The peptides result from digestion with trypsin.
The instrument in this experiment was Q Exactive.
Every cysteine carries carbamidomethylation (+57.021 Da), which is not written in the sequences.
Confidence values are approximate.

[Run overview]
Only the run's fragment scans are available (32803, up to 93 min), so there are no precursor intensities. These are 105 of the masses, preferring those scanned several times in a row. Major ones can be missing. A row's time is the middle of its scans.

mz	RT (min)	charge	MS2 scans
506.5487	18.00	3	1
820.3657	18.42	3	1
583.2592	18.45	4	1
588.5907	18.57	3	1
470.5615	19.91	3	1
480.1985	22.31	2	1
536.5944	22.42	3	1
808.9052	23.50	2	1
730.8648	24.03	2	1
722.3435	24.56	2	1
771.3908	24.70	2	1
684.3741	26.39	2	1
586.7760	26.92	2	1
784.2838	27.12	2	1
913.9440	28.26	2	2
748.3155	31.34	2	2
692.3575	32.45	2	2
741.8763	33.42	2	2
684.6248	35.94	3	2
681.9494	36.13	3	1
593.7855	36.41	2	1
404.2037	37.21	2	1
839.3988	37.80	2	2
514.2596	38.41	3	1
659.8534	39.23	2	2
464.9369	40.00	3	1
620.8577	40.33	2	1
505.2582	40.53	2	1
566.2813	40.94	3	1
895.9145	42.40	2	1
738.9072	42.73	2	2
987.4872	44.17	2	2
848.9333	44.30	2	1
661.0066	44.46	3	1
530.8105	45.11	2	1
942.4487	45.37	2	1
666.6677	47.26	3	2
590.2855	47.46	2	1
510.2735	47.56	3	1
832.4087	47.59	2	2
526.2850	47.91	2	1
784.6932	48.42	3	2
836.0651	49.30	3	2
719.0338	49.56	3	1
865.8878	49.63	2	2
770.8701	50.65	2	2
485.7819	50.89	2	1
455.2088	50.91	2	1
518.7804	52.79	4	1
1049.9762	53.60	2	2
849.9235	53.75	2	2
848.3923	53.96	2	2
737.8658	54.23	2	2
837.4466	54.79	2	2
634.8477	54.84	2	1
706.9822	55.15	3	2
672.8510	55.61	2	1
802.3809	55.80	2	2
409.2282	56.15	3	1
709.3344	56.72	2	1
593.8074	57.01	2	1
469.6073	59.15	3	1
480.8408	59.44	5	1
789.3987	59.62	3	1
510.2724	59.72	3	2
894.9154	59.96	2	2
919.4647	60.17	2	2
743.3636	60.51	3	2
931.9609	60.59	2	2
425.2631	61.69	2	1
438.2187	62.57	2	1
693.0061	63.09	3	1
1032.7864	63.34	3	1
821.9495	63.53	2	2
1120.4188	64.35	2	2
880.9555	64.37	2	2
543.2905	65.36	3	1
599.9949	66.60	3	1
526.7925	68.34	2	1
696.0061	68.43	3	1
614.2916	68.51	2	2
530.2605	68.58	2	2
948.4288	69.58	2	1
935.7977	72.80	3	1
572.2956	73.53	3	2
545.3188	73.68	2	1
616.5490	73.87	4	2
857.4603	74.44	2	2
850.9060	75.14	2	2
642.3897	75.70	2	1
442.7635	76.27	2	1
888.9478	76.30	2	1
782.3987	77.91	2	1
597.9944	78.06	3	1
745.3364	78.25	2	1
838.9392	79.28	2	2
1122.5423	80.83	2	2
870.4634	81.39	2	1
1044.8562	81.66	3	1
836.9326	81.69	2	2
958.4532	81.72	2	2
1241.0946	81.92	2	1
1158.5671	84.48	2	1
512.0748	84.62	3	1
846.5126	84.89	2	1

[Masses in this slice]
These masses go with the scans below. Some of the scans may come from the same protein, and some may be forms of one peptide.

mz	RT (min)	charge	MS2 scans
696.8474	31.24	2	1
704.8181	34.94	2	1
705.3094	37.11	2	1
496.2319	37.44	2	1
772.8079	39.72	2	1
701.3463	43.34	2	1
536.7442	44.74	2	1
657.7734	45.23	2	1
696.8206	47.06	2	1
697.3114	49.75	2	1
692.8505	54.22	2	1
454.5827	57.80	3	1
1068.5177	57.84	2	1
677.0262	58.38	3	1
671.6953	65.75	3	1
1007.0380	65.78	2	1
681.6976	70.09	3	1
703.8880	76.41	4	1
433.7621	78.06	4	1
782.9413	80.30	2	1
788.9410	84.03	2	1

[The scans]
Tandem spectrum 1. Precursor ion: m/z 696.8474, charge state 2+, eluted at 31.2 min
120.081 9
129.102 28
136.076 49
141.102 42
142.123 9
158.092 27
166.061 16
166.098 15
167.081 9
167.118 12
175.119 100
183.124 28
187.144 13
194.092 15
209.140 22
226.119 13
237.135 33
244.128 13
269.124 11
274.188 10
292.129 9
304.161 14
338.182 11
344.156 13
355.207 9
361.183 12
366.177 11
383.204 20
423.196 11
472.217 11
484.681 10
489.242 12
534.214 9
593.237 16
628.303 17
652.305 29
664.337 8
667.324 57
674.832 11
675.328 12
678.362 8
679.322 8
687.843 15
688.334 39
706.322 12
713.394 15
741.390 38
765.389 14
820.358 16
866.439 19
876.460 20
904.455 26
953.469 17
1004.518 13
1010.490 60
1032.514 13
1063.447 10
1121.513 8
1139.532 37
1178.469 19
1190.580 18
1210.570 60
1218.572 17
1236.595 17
Match: (+26.02)-RAEGSTLYQGER [fairly high, 90%]
Peak assignments: y1 (175.119) | y9 (1010.490) | y11 (1210.570) | imm. Y (136.076) | parent-NH3²⁺ (688.334) | b7 (741.390) | y10 (1139.532) | b2-NH3 (237.135) | y5 (652.305) | b1 (183.124) | y1-NH3 (158.092) | b8 (904.455) | b3 (383.204) | a8 (876.460) | y7 (866.439) | a11 (1190.580) | b6 (628.303) | b11 (1218.572) | y8 (953.469) | parent-H2O²⁺ (687.843) | a7 (713.394) | y6 (765.389) | y2 (304.161) | a9 (1004.518) | y3-NH3 (344.156) | b9 (1032.514) | y4 (489.242) | y3 (361.183) | y4-NH3 (472.217) | b4-NH3 (423.196) | b3-NH3 (366.177) | int(YQ) (292.129) | a3 (355.207) | y10-H2O (1121.513)

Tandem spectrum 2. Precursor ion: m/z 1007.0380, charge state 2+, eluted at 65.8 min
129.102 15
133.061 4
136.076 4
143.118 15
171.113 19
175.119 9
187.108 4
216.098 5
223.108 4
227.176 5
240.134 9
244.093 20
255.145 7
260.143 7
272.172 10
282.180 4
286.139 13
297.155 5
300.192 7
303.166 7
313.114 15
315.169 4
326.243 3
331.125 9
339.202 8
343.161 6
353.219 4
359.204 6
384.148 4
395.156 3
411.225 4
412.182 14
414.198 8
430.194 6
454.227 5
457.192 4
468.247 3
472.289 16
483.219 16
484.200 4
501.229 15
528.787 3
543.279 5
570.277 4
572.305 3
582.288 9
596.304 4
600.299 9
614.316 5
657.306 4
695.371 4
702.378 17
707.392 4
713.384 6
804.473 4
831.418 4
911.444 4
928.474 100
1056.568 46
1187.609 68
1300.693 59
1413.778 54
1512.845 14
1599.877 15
Match: AVDQSVLLMKPETELSPR [high, 99%]
Peak assignments: y8 (928.474) | y10 (1187.609) | y11 (1300.693) | y12 (1413.778) | y9 (1056.568) | int(DQ) (244.093) | b2 (171.113) | y6 (702.378) | y4 (472.289) | b5-H2O (483.219) | y14 (1599.877) | int(DQS-H2O) (313.114) | b5 (501.229) | a2 (143.118) | y13 (1512.845) | b3 (286.139) | y2 (272.172) | int(DQS) (331.125) | b6-H2O (582.288) | y1 (175.119) | b6 (600.299) | b4 (414.198) | int(MK) (260.143) | y2-NH3 (255.145) | int(SVL) (300.192) | int(VDQ) (343.161) | b7 (713.384) | y3 (359.204) | int(VDQS) (430.194) | int(LL) (227.176) | int(QS) (216.098) | int(QSV-H2O) (297.155) | b7-H2O (695.371) | int(QSV) (315.169) | int(PETE) (457.192) | int(PETELS) (657.306) | y12²⁺ (707.392) | int(PETEL) (570.277) | y8-NH3 (911.444) | y7 (831.418) | b5-NH3 (484.200) | int(SV) (187.108) | int(SVL-H2O) (282.180) | int(VLL) (326.243) | y9²⁺ (528.787) | a6 (572.305)

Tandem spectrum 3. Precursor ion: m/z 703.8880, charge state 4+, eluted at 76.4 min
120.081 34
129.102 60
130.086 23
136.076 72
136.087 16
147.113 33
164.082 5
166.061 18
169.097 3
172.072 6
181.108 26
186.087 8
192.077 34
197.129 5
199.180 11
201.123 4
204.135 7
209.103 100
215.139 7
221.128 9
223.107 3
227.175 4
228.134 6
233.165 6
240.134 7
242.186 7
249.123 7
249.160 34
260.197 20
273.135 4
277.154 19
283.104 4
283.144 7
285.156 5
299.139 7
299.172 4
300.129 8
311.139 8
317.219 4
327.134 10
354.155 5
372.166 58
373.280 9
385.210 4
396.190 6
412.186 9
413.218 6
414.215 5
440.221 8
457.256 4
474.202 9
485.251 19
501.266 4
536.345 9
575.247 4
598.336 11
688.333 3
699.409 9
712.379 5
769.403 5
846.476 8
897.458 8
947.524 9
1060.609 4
Match: AHYILNGQILKDEKELTFYYLIK [high, 99%]
Peak assignments: b2 (209.103) | imm. Y (136.076) | y1-H2O (129.102) | b3 (372.166) | int(YI-CO) (249.160) | imm. F (120.081) | y1 (147.113) | a2 (181.108) | y1-NH3 (130.086) | y2 (260.197) | int(YI) (277.154) | b4 (485.251) | int(IL-CO) (199.180) | b5 (598.336) | int(YY) (327.134) | y4 (536.345) | y3 (373.280) | int(FYY) (474.202) | int(TFY) (412.186) | y7 (947.524) | y5 (699.409) | int(TF-CO) (221.128) | int(GQ) (186.087) | int(NGQ) (300.129) | int(FY) (311.139) | b8 (897.458) | y6 (846.476) | int(YYL) (440.221) | int(FY-CO) (283.144) | int(TF) (249.123) | int(LT) (215.139) | int(YY-CO) (299.139) | y2-H2O (242.186) | int(NG) (172.072) | int(LN) (228.134) | int(LNGQ) (413.218) | b7 (769.403) | int(LT-H2O) (197.129) | int(LNG) (285.156) | b6 (712.379) | int(HYI) (414.215) | b3-H2O (354.155) | int(GQI) (299.172) | int(IL) (227.175) | int(KDEK) (501.266) | a4 (457.256) | int(TFYY) (575.247) | y8 (1060.609)

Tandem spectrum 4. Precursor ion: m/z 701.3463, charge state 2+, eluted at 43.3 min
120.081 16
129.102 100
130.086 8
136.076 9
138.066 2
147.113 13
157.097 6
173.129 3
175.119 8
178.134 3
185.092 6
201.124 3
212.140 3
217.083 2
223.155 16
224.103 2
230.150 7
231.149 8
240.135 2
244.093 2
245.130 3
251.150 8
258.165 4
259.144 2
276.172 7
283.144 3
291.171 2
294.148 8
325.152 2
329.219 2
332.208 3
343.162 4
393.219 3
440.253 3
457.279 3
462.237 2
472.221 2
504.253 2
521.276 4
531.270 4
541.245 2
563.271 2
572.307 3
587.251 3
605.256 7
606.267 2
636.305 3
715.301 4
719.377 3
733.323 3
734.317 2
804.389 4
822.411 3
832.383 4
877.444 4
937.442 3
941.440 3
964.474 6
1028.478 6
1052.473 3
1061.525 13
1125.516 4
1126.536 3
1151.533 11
Match: KFPSGTFDQVM(+15.99)K with an M+1 precursor [high, 99%]
Peak assignments: y1-H2O (129.102) | imm. F (120.081) | y1 (147.113) | y10-CH4SO (1061.525) | y1-NH3 (130.086) | y2 (294.148) | b2 (276.172) | int(PSGTFD) (605.256) | y2-CH4SO (230.150) | y9-CH4SO (964.474) | y9 (1028.478) | y10-CH4SO²⁺ (531.270) | int(DQV) (343.162) | y8-CH4SO (877.444) | y10 (1125.516) | y4 (521.276) | y5-CH4SO (572.307) | y4-CH4SO (457.279) | y5 (636.305) | y6-CH4SO (719.377) | y8 (941.440) | y3 (393.219) | y3-CH4SO (329.219) | b2-NH3 (259.144) | y10²⁺ (563.271) | y4-NH3 (504.253)

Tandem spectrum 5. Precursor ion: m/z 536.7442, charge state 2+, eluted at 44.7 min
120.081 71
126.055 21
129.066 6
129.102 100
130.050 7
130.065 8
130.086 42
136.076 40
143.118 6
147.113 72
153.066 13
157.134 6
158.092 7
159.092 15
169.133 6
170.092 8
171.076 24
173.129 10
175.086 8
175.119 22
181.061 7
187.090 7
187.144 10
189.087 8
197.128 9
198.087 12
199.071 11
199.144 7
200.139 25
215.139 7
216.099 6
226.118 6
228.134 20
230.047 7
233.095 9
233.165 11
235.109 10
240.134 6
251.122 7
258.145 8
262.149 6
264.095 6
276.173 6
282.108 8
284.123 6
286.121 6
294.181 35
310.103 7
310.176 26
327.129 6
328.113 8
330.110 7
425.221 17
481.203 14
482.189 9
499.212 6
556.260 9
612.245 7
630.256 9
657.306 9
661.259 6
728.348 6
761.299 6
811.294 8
Match: QSEATMMFK [high, 99%]
Peak assignments: y1-H2O (129.102) | y1 (147.113) | imm. F (120.081) | y1-NH3 (130.086) | y2 (294.181) | y3 (425.221) | b2-H2O (198.087) | b2-NH3 (199.071) | b6-H2O (630.256) | y5 (657.306) | y4 (556.260) | b3-NH3 (328.113) | b5-H2O (499.212) | y6 (728.348) | b2 (216.099) | y2-H2O (276.173) | b7-H2O (761.299) | b3-H2O (327.129)

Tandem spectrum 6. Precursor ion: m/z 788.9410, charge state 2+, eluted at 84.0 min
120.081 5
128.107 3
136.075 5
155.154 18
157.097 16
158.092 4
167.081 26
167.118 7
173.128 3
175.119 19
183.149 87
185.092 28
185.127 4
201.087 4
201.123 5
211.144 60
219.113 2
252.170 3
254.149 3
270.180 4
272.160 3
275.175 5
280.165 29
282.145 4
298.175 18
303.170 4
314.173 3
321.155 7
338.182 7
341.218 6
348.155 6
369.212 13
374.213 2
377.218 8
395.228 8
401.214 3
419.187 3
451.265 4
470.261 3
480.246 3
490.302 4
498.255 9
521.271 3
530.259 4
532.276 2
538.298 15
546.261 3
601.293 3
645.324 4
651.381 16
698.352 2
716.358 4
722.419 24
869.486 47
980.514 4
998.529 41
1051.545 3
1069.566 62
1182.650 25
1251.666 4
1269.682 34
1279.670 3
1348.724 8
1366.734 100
Match: (+26.02)-IAPSLAEFALSLYR [fairly high, 85%] / anything else [very low, 15%]
Peak assignments: y12 (1366.734) | a2 (183.149) | y9 (1069.566) | b2 (211.144) | y7 (869.486) | y8 (998.529) | y11 (1269.682) | int(PSL-H2O) (280.165) | int(PS) (185.092) | int(PS-H2O) (167.081) | y10 (1182.650) | y6 (722.419) | y1 (175.119) | int(PSL) (298.175) | y5 (651.381) | int(PS-CO) (157.097) | y4 (538.298) | int(APSL) (369.212) | int(PSLAE) (498.255) | y12-H2O (1348.724) | b4-H2O (377.218) | b4 (395.228) | y2 (338.182) | y2-NH3 (321.155) | int(AEF) (348.155) | imm. Y (136.075) | int(SL) (201.123) | imm. F (120.081) | y3 (451.265) | int(PSLAEF) (645.324) | y8-H2O (980.514) | b5-H2O (490.302) | int(AE) (201.087) | y11-H2O (1251.666) | y1-NH3 (158.092) | int(LA) (185.127) | int(SL-CO) (173.128) | int(LAE) (314.173) | int(SLA-H2O) (254.149) | int(SLA) (272.160) | y4-NH3 (521.271) | int(FA) (219.113)

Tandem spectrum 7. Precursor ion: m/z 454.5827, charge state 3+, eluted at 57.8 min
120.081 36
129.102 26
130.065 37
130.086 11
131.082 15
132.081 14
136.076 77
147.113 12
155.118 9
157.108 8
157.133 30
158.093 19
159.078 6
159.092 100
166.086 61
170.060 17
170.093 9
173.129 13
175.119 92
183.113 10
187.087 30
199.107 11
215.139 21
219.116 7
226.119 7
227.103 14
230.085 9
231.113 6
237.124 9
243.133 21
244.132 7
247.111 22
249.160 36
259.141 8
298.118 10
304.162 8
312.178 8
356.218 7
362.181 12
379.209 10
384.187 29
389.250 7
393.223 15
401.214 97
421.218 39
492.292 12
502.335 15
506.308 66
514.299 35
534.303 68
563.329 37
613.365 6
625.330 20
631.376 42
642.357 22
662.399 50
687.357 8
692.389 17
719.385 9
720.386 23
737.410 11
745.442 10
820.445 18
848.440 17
Match: RTYIWQIPER [high, 99%]
Peak assignments: imm. W (159.092) | y3 (401.214) | y1 (175.119) | imm. Y (136.076) | b4 (534.303) | a4 (506.308) | b3 (421.218) | y4 (514.299) | y3-NH3 (384.187) | b5 (720.386) | y5 (642.357) | y5-NH3 (625.330) | y1-NH3 (158.093) | a6 (820.445) | a5 (692.389) | b6 (848.440) | a3 (393.223) | int(PE) (227.103) | int(PE-CO) (199.107) | y2 (304.162) | y1-H2O (157.108) | b4-NH3²⁺ (259.141)

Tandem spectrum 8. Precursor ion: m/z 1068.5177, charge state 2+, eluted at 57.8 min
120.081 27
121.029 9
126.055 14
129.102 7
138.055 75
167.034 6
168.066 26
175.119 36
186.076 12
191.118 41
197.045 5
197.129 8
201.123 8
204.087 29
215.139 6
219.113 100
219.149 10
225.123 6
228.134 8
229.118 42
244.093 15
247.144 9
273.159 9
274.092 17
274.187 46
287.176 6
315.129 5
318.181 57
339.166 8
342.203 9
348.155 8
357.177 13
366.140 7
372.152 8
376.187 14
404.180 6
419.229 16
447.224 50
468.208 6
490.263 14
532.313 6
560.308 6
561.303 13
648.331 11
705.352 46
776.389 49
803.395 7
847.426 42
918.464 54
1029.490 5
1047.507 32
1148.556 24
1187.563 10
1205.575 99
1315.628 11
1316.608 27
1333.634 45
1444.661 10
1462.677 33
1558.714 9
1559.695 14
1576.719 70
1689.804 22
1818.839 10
Match: AFVEINEQGTEAAAGSASEVR [high, 99%]
Peak assignments: b2 (219.113) | y13 (1205.575) | y16 (1576.719) | b3 (318.181) | y10 (918.464) | b4 (447.224) | y8 (776.389) | y7 (705.352) | y2 (274.187) | y14 (1333.634) | int(VE) (229.118) | y9 (847.426) | a2 (191.118) | y1 (175.119) | y15 (1462.677) | y11 (1047.507) | y14-NH3 (1316.608) | imm. F (120.081) | y12 (1148.556) | y17 (1689.804) | a4 (419.229) | int(NE) (244.093) | y16-NH3 (1559.695) | int(FVE) (376.187) | y4 (490.263) | y5 (561.303) | int(EIN) (357.177) | y14-H2O (1315.628) | y6 (648.331) | y13-H2O (1187.563) | y15-H2O (1444.661) | int(FV-CO) (219.149) | y18 (1818.839) | int(VEI) (342.203) | int(FV) (247.144) | b16-NH3 (1558.714) | int(EIN-H2O) (339.166) | int(VE-CO) (201.123) | int(IN) (228.134) | int(NEQ) (372.152) | b7 (803.395) | b5 (560.308) | a5 (532.313) | int(EQG) (315.129) | y11-H2O (1029.490)

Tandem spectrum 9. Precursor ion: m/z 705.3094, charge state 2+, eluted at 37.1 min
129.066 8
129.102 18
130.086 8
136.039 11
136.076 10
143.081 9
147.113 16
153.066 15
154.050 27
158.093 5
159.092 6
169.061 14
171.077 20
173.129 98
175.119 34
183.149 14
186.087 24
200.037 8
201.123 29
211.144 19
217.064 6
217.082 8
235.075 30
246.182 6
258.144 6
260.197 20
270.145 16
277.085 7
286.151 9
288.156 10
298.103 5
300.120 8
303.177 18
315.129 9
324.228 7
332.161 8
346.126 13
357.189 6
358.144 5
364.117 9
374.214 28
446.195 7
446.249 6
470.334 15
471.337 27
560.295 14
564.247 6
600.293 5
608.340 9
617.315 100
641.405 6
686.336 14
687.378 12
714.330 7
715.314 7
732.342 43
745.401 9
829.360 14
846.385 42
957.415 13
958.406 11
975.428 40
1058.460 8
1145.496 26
Match: SLSM(+15.99)ENN(+0.98)GWAQR [high, 99%]
Peak assignments: y5 (617.315) | a2 (173.129) | y6 (732.342) | y7 (846.385) | y8 (975.428) | y1 (175.119) | int(SM(+15.99)) (235.075) | b2 (201.123) | y3 (374.214) | y10-CH4SO (1145.496) | y2 (303.177) | b3-H2O (270.145) | y7-NH3 (829.360) | y4 (560.295) | y8-H2O (957.415) | y8-NH3 (958.406) | b3 (288.156) | int(SM(+15.99)E) (364.117) | y2-NH3 (286.151) | y9-CH4SO (1058.460) | y6-NH3 (715.314) | int(M(+15.99)E) (277.085) | y3-NH3 (357.189) | int(SM(+15.99)-H2O) (217.064) | imm. W (159.092) | y5-NH3 (600.293) | y1-NH3 (158.093)

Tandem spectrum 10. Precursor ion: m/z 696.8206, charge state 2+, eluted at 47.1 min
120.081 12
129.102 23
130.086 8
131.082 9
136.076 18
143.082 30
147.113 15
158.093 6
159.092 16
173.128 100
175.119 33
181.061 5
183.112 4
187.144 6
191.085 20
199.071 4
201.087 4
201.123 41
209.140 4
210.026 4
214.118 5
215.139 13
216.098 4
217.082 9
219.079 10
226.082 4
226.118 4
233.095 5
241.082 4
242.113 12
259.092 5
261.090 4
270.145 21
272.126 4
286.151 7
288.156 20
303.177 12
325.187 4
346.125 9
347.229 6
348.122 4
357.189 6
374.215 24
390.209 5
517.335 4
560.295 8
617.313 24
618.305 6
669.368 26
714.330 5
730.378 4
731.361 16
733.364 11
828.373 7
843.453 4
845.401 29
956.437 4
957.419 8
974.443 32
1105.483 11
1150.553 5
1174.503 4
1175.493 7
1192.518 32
Relative to scan 9, the neutral mass is about 16.98 Da lighter. The peaks in common include scan 9's b2, b3, y1, y2, y3, y4 and y5.
Match: SLSMENNGWAQR [high, 99%]
Peak assignments: a2 (173.128) | b2 (201.123) | y1 (175.119) | y8 (974.443) | y10 (1192.518) | y7 (845.401) | y5 (617.313) | y3 (374.215) | b3-H2O (270.145) | b3 (288.156) | int(SM-CO) (191.085) | y6 (731.361) | imm. W (159.092) | y2 (303.177) | y9 (1105.483) | int(SM) (219.079) | y8-NH3 (957.419) | y4 (560.295) | y7-NH3 (828.373) | y10-NH3 (1175.493) | y2-NH3 (286.151) | y1-NH3 (158.093) | y3-NH3 (357.189) | y6-NH3 (714.330) | int(ME-CO) (233.095) | y8-H2O (956.437) | int(ME) (261.090) | int(SME) (348.122) | b2-H2O (183.112) | y10-H2O (1174.503)

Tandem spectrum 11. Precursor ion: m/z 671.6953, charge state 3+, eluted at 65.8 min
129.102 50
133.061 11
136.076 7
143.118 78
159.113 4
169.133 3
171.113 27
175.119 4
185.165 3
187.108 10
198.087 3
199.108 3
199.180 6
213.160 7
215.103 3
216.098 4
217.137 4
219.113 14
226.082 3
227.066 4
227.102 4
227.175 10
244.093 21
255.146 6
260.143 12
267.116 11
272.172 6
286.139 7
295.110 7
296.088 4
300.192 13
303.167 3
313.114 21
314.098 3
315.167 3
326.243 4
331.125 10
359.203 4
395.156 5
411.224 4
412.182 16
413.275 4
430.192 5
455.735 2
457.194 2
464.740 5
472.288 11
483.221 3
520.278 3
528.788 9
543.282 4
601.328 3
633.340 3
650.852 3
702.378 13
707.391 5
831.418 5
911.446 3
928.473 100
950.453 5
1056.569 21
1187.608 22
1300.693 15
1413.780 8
The same neutral mass as scan 2, in a different charge state and at about the same time. Recurring here: scan 2's y7, y8, y9, y9²⁺, y10, y11, y12 and y12²⁺.
Match: AVDQSVLLMKPETELSPR [high, 99%]
Peak assignments: y8 (928.473) | a2 (143.118) | b2 (171.113) | y10 (1187.608) | int(DQS-H2O) (313.114) | int(DQ) (244.093) | y9 (1056.569) | y11 (1300.693) | y6 (702.378) | int(SVL) (300.192) | int(MK) (260.143) | y4 (472.288) | int(SV) (187.108) | int(DQS) (331.125) | int(LL) (227.175) | y9²⁺ (528.788) | y12 (1413.780) | b3 (286.139) | int(VL) (213.160) | y2 (272.172) | int(LL-CO) (199.180) | y2-NH3 (255.146) | y7 (831.418) | y8²⁺ (464.740) | int(VDQS) (430.192) | y12²⁺ (707.391) | int(SVLL) (413.275) | y3 (359.203) | int(VLL) (326.243) | int(SV-CO) (159.113) | y1 (175.119) | int(QS) (216.098) | int(PE) (227.102) | int(VD) (215.103) | y9-NH3²⁺ (520.278) | y5 (601.328) | y8-NH3 (911.446) | int(PE-CO) (199.108) | int(VL-CO) (185.165) | int(QS-H2O) (198.087) | y11²⁺ (650.852) | b5-H2O (483.221) | int(QSV) (315.167) | int(PETE) (457.194) | y8-H2O²⁺ (455.735)

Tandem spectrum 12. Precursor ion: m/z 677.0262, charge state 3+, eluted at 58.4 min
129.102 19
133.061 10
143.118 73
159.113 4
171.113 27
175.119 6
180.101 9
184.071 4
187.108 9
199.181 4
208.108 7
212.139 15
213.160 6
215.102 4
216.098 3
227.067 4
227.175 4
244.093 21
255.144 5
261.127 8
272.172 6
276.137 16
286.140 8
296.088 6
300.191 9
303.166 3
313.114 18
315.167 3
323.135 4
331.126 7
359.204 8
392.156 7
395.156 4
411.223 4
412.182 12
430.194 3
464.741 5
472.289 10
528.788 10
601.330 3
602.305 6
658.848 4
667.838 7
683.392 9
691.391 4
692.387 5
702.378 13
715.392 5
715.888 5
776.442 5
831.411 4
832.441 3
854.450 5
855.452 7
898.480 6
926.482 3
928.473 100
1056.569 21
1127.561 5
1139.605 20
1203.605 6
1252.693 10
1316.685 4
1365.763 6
Compared with scan 11, the neutral mass is about 15.99 Da heavier. Recurring here: scan 11's y3, y4, y5, y6, y8, y8²⁺, y9 and y9²⁺. Moved by the same mass, divided by the ion's charge: scan 11's y10 to 1203.605, y11 to 1316.685, y11²⁺ to 658.848, y12²⁺ to 715.392.
Match: AVDQSVLLM(+15.99)KPETELSPR [high, 99%]
Peak assignments: y8 (928.473) | a2 (143.118) | b2 (171.113) | y9 (1056.569) | int(DQ) (244.093) | y10-CH4SO (1139.605) | int(DQS-H2O) (313.114) | int(M(+15.99)K) (276.137) | y6 (702.378) | y11-CH4SO (1252.693) | y4 (472.289) | y9²⁺ (528.788) | int(SV) (187.108) | int(SVL) (300.191) | y12-CH4SO²⁺ (683.392) | int(LM(+15.99)) (261.127) | b3 (286.140) | y3 (359.204) | int(DQS) (331.126) | y2 (272.172) | y10²⁺ (602.305) | int(VL) (213.160) | y1 (175.119) | y10 (1203.605) | y2-NH3 (255.144) | y12²⁺ 13C (715.888) | y12²⁺ (715.392) | y8²⁺ (464.741) | y11²⁺ (658.848) | y11 (1316.685) | int(SV-CO) (159.113) | int(VD) (215.102) | int(LL) (227.175) | int(LL-CO) (199.181) | int(QSV) (315.167) | int(VDQS) (430.194) | int(QS) (216.098) | y5 (601.330)

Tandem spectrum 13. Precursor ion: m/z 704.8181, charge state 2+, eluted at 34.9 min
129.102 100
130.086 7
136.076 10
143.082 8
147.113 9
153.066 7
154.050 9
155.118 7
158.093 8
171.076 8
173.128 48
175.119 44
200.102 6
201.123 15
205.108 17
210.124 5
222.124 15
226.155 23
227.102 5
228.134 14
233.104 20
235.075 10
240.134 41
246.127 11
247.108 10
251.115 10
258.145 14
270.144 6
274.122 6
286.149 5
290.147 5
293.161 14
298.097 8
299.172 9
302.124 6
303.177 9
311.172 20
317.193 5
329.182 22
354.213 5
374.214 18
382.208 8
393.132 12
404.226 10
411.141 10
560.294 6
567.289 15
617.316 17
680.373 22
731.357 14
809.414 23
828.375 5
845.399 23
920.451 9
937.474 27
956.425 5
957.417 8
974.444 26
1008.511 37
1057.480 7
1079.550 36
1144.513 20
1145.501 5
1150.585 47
Relative to scan 9, this peptide measures about 0.98 Da lighter. Shared peaks include scan 9's b2, y1, y2, y3, y4 and y5. Moved by the same mass: that scan's y6 to 731.357, y7 to 845.399, y8 to 974.444.
Match: SLSM(+15.99)ENNGWAQR [high, 99%]
Peak assignments: a2 (173.128) | y1 (175.119) | y8 (974.444) | y7 (845.399) | y10-CH4SO (1144.513) | y3 (374.214) | y5 (617.316) | b2 (201.123) | y6 (731.357) | y2 (303.177) | y1-NH3 (158.093) | y8-NH3 (957.417) | y9-CH4SO (1057.480) | b3-H2O (270.144) | y4 (560.294) | y7-NH3 (828.375) | y8-H2O (956.425) | y2-NH3 (286.149)

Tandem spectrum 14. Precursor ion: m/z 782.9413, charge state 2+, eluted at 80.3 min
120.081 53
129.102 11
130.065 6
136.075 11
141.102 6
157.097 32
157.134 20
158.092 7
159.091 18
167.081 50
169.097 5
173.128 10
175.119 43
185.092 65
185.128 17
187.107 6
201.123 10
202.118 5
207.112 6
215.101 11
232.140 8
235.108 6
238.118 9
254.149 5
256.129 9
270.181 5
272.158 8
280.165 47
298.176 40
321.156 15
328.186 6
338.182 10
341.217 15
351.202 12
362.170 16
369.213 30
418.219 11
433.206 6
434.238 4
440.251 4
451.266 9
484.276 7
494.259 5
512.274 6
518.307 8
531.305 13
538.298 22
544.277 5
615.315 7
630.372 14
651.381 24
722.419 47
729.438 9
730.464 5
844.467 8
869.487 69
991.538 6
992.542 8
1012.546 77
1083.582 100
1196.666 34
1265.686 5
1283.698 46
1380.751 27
Against scan 6, this peptide measures about 12.00 Da lighter. The peaks in common include that scan's y1, y2, y3, y4, y5, y6 and y7.
Match: IAPSLAE(+14.02)FALSLYR [fairly high, 90%]
Peak assignments: y9 (1083.582) | y8 (1012.546) | y7 (869.487) | int(PS) (185.092) | imm. F (120.081) | int(PS-H2O) (167.081) | y6 (722.419) | int(PSL-H2O) (280.165) | y11 (1283.698) | y1 (175.119) | int(PSL) (298.176) | y10 (1196.666) | int(PS-CO) (157.097) | b4 (369.213) | y12 (1380.751) | y5 (651.381) | y4 (538.298) | a2 (157.134) | b2 (185.128) | int(AE(+14.02)F) (362.170) | a4 (341.217) | y2-NH3 (321.156) | b4-H2O (351.202) | imm. Y (136.075) | int(AE(+14.02)) (215.101) | int(SL) (201.123) | y2 (338.182) | int(SL-CO) (173.128) | int(APS-H2O) (238.118) | int(APS) (256.129) | y3 (451.266) | int(SLA) (272.158) | y1-NH3 (158.092) | int(AE(+14.02)FA) (433.206) | int(LAE(+14.02)) (328.186) | int(AE(+14.02)-CO) (187.107) | int(AP-CO) (141.102) | int(PSLAE(+14.02)) (512.274) | y11-H2O (1265.686) | int(AP) (169.097) | int(SLA-H2O) (254.149) | y3-NH3 (434.238)

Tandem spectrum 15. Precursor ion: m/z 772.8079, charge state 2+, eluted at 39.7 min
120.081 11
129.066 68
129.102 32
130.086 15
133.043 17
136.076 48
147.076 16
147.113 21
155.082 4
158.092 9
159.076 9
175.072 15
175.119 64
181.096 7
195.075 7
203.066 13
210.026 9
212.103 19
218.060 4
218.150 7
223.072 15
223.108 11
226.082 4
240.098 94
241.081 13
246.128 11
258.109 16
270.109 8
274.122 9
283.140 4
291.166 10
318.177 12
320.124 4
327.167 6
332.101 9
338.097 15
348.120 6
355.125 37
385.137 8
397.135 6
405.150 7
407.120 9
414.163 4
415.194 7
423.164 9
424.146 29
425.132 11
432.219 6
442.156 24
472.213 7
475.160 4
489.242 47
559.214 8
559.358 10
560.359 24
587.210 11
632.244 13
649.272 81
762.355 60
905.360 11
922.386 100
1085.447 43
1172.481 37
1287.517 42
Match: EQDSYCLCANER [high, 99%]
Peak assignments: y7 (922.386) | b2-H2O (240.098) | y5 (649.272) | y1 (175.119) | y6 (762.355) | imm. Y (136.076) | y4 (489.242) | y8 (1085.447) | y10 (1287.517) | y9 (1172.481) | b3-H2O (355.125) | b4-H2O (442.156) | imm. C(cam) (133.043) | b2 (258.109) | int(DS-CO) (175.072) | int(DS) (203.066) | b2-NH3 (241.081) | y5-NH3 (632.244) | int(CL-CO) (246.128) | y7-NH3 (905.360) | int(CL) (274.122) | y1-NH3 (158.092) | y4-NH3 (472.213) | int(CANE) (475.160)

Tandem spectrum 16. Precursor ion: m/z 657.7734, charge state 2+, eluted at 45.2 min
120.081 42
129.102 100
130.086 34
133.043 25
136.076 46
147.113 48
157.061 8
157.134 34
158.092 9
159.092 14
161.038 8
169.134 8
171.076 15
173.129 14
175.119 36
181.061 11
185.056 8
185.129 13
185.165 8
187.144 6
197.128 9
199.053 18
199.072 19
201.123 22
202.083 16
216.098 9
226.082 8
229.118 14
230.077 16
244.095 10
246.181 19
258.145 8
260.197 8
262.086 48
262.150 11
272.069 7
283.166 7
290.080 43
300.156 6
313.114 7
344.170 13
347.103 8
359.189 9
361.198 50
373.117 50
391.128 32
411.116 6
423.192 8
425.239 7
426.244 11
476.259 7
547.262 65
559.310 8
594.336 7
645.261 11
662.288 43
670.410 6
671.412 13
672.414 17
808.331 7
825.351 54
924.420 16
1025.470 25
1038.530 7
Match: CETVYN(+0.98)GEWR [high, 99%]
Peak assignments: y4 (547.262) | y6 (825.351) | b3-H2O (373.117) | y2 (361.198) | a2 (262.086) | imm. Y (136.076) | b2 (290.080) | y5 (662.288) | y1 (175.119) | b3 (391.128) | a1 (133.043) | y8 (1025.470) | int(TV) (201.123) | y7 (924.420) | int(TV-CO) (173.129) | imm. W (159.092) | y2-NH3 (344.170) | y5-NH3 (645.261) | y1-NH3 (158.092) | b2-H2O (272.069) | y6-NH3 (808.331)

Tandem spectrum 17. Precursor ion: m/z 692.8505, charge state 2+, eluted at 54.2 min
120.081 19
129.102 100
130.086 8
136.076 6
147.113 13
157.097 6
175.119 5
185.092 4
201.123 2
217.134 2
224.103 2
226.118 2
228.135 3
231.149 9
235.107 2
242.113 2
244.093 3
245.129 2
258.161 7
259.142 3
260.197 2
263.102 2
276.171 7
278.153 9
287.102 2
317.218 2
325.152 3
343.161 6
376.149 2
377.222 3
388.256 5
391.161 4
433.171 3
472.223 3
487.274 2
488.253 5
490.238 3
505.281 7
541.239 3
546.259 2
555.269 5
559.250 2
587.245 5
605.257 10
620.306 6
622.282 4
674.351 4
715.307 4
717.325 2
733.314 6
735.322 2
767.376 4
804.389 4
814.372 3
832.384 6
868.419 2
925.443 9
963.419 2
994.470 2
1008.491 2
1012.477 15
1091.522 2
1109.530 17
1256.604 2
Match: KFPSGTFDQVMK [high, 99%]
Peak assignments: y1-H2O (129.102) | imm. F (120.081) | y10 (1109.530) | y9 (1012.477) | y1 (147.113) | int(PSGTFD) (605.257) | y2 (278.153) | y8 (925.443) | y1-NH3 (130.086) | b2 (276.171) | y4 (505.281) | b2-H2O (258.161) | int(DQV) (343.161) | y5 (620.306) | y4-NH3 (488.253) | y10²⁺ (555.269) | y6 (767.376) | int(FDQ) (391.161) | y3 (377.222) | b2-NH3 (259.142) | int(PSG) (242.113) | y10-H2O (1091.522) | y7 (868.419) | int(PSG-H2O) (224.103) | y11 (1256.604) | y9-H2O (994.470) | y10-H2O²⁺ (546.259) | y4-H2O (487.274)

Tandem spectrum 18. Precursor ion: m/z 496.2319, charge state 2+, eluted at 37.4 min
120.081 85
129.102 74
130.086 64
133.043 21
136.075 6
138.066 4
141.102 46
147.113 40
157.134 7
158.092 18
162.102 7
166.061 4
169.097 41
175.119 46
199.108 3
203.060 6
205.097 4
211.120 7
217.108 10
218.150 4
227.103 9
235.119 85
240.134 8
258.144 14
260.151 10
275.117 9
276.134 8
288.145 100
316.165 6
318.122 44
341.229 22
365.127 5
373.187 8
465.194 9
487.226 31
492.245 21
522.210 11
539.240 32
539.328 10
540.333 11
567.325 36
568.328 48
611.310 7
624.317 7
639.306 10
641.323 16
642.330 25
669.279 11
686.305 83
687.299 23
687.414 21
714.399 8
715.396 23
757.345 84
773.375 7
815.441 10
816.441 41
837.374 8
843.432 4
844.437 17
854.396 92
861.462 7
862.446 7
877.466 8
Match: HPAFGFCR [high, 99%]
Peak assignments: b3-H2O (288.145) | y7 (854.396) | b2 (235.119) | imm. F (120.081) | y6 (757.345) | y5 (686.305) | y1 (175.119) | int(PA-CO) (141.102) | y2-NH3 (318.122) | int(PA) (169.097) | y4 (539.240) | parent-H2O²⁺ (487.226) | imm. C(cam) (133.043) | y1-NH3 (158.092) | y4-NH3 (522.210) | y5-NH3 (669.279) | b2-H2O (217.108) | b6-H2O (639.306) | y3-NH3 (465.194) | int(AFG) (276.134) | y7-NH3 (837.374) | int(PAFG) (373.187) | int(PAF) (316.165) | int(GFC) (365.127) | int(FG) (205.097)

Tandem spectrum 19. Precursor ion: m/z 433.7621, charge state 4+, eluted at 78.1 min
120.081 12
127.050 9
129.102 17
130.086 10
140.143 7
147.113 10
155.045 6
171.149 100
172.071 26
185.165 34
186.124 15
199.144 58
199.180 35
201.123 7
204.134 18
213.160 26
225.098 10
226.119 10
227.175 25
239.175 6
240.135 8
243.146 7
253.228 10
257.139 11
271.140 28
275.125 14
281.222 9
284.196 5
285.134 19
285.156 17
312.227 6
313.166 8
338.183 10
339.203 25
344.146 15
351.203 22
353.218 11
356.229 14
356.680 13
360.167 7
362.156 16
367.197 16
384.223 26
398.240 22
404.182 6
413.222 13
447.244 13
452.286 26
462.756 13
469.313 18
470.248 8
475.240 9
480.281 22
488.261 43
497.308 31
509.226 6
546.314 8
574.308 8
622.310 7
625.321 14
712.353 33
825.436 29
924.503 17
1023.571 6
Match: LLGNVLVVVLSHHFGK [high, 99%]
Peak assignments: y4 (488.261) | a2 (199.180) | y6 (712.353) | b5 (497.308) | y7 (825.436) | int(GNV) (271.140) | int(LGNV) (384.223) | b2 (227.175) | b5-NH3 (480.281) | y3 (351.203) | b4 (398.240) | a5 (469.313) | y2 (204.134) | y8 (924.503) | y1-H2O (129.102) | int(LGN) (285.156) | int(SHH) (362.156) | y2-H2O (186.124) | int(SHH-H2O) (344.146) | y5 (625.321) | y6²⁺ (356.680) | y7²⁺ (413.222) | y8²⁺ (462.756) | imm. F (120.081) | y1-NH3 (130.086) | y1 (147.113) | int(LSH) (338.183) | int(LSHH) (475.240) | y4-H2O (470.248) | y5²⁺ (313.166) | int(VLV) (312.227) | int(SHHF) (509.226) | y9 (1023.571) | b3 (284.196)

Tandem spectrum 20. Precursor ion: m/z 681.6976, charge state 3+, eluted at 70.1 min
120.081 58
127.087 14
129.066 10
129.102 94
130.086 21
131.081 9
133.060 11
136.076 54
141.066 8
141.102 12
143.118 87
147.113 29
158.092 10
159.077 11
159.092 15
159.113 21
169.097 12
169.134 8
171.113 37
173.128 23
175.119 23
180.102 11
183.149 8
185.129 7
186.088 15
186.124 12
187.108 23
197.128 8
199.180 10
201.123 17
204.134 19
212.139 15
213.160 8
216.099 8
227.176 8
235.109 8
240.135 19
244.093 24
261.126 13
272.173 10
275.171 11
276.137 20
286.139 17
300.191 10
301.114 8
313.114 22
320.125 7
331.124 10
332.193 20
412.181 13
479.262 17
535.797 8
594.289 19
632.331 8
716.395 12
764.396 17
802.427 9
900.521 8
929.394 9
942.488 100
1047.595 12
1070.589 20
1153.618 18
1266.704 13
Match: AVDQSVLLM(+15.99)KPETE(+14.02)LSPR [very low, 35%] / anything else [medium, 65%]
Peak assignments: y8 (942.488) | a2 (143.118) | b2 (171.113) | y1 (175.119) | int(DQS-H2O) (313.114) | y9 (1070.589) | y10-CH4SO (1153.618) | b3 (286.139) | y11-CH4SO (1266.704) | y6 (716.395) | y1-NH3 (158.092) | int(DQS) (331.124) | y2 (272.173) | int(SVL) (300.191) | y9²⁺ (535.797)

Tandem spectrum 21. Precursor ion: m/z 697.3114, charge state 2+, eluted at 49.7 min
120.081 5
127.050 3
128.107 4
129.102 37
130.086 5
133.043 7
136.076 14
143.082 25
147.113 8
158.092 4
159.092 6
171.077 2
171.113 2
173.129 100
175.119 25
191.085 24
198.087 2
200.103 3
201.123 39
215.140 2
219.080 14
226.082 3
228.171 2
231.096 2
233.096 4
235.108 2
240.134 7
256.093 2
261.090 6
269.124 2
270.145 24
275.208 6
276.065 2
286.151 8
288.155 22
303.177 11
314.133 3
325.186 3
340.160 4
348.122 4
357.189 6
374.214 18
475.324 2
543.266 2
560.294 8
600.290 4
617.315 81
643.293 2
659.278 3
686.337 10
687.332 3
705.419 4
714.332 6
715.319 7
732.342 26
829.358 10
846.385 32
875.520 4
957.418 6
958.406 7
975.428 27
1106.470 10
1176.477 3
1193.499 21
Against scan 10, this peptide measures about 0.98 Da heavier. The peaks in common include that scan's b2, b3, y1, y2, y3, y4 and y5. Shifted by that mass: that scan's y6 to 732.342, y7 to 846.385, y8 to 975.428, y9 to 1106.470, y10 to 1193.499.
Match: SLSMENN(+0.98)GWAQR [high, 99%]
Peak assignments: a2 (173.129) | y5 (617.315) | b2 (201.123) | y7 (846.385) | y8 (975.428) | y6 (732.342) | y1 (175.119) | int(SM-CO) (191.085) | b3-H2O (270.145) | b3 (288.155) | y10 (1193.499) | y3 (374.214) | int(SM) (219.080) | y2 (303.177) | y9 (1106.470) | y7-NH3 (829.358) | y4 (560.294) | y2-NH3 (286.151) | y8-NH3 (958.406) | y6-NH3 (715.319) | y8-H2O (957.418) | y3-NH3 (357.189) | imm. W (159.092) | int(ME) (261.090) | int(SME) (348.122) | y1-NH3 (158.092) | int(ME-CO) (233.096) | y5-NH3 (600.290) | y10-NH3 (1176.477) | int(AQ) (200.103) | y4-NH3 (543.266)

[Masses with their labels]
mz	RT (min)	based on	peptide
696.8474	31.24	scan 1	(+26.02)-RAEGSTLYQGER
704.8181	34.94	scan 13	SLSM(+15.99)ENNGWAQR
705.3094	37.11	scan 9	SLSM(+15.99)ENN(+0.98)GWAQR
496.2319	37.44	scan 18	HPAFGFCR
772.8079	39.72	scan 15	EQDSYCLCANER
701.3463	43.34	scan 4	KFPSGTFDQVM(+15.99)K with an M+1 precursor
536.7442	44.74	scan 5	QSEATMMFK
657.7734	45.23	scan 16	CETVYN(+0.98)GEWR
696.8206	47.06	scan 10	SLSMENNGWAQR
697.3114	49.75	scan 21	SLSMENN(+0.98)GWAQR
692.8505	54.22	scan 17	KFPSGTFDQVMK
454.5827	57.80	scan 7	RTYIWQIPER
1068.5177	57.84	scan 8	AFVEINEQGTEAAAGSASEVR
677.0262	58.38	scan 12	AVDQSVLLM(+15.99)KPETELSPR
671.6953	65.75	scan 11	AVDQSVLLMKPETELSPR
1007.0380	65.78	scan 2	AVDQSVLLMKPETELSPR
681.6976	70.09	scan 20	AVDQSVLLM(+15.99)KPETE(+14.02)LSPR (only a guess)
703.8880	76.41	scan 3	AHYILNGQILKDEKELTFYYLIK
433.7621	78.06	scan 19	LLGNVLVVVLSHHFGK
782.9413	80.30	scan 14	IAPSLAE(+14.02)FALSLYR
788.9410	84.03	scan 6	(+26.02)-IAPSLAEFALSLYR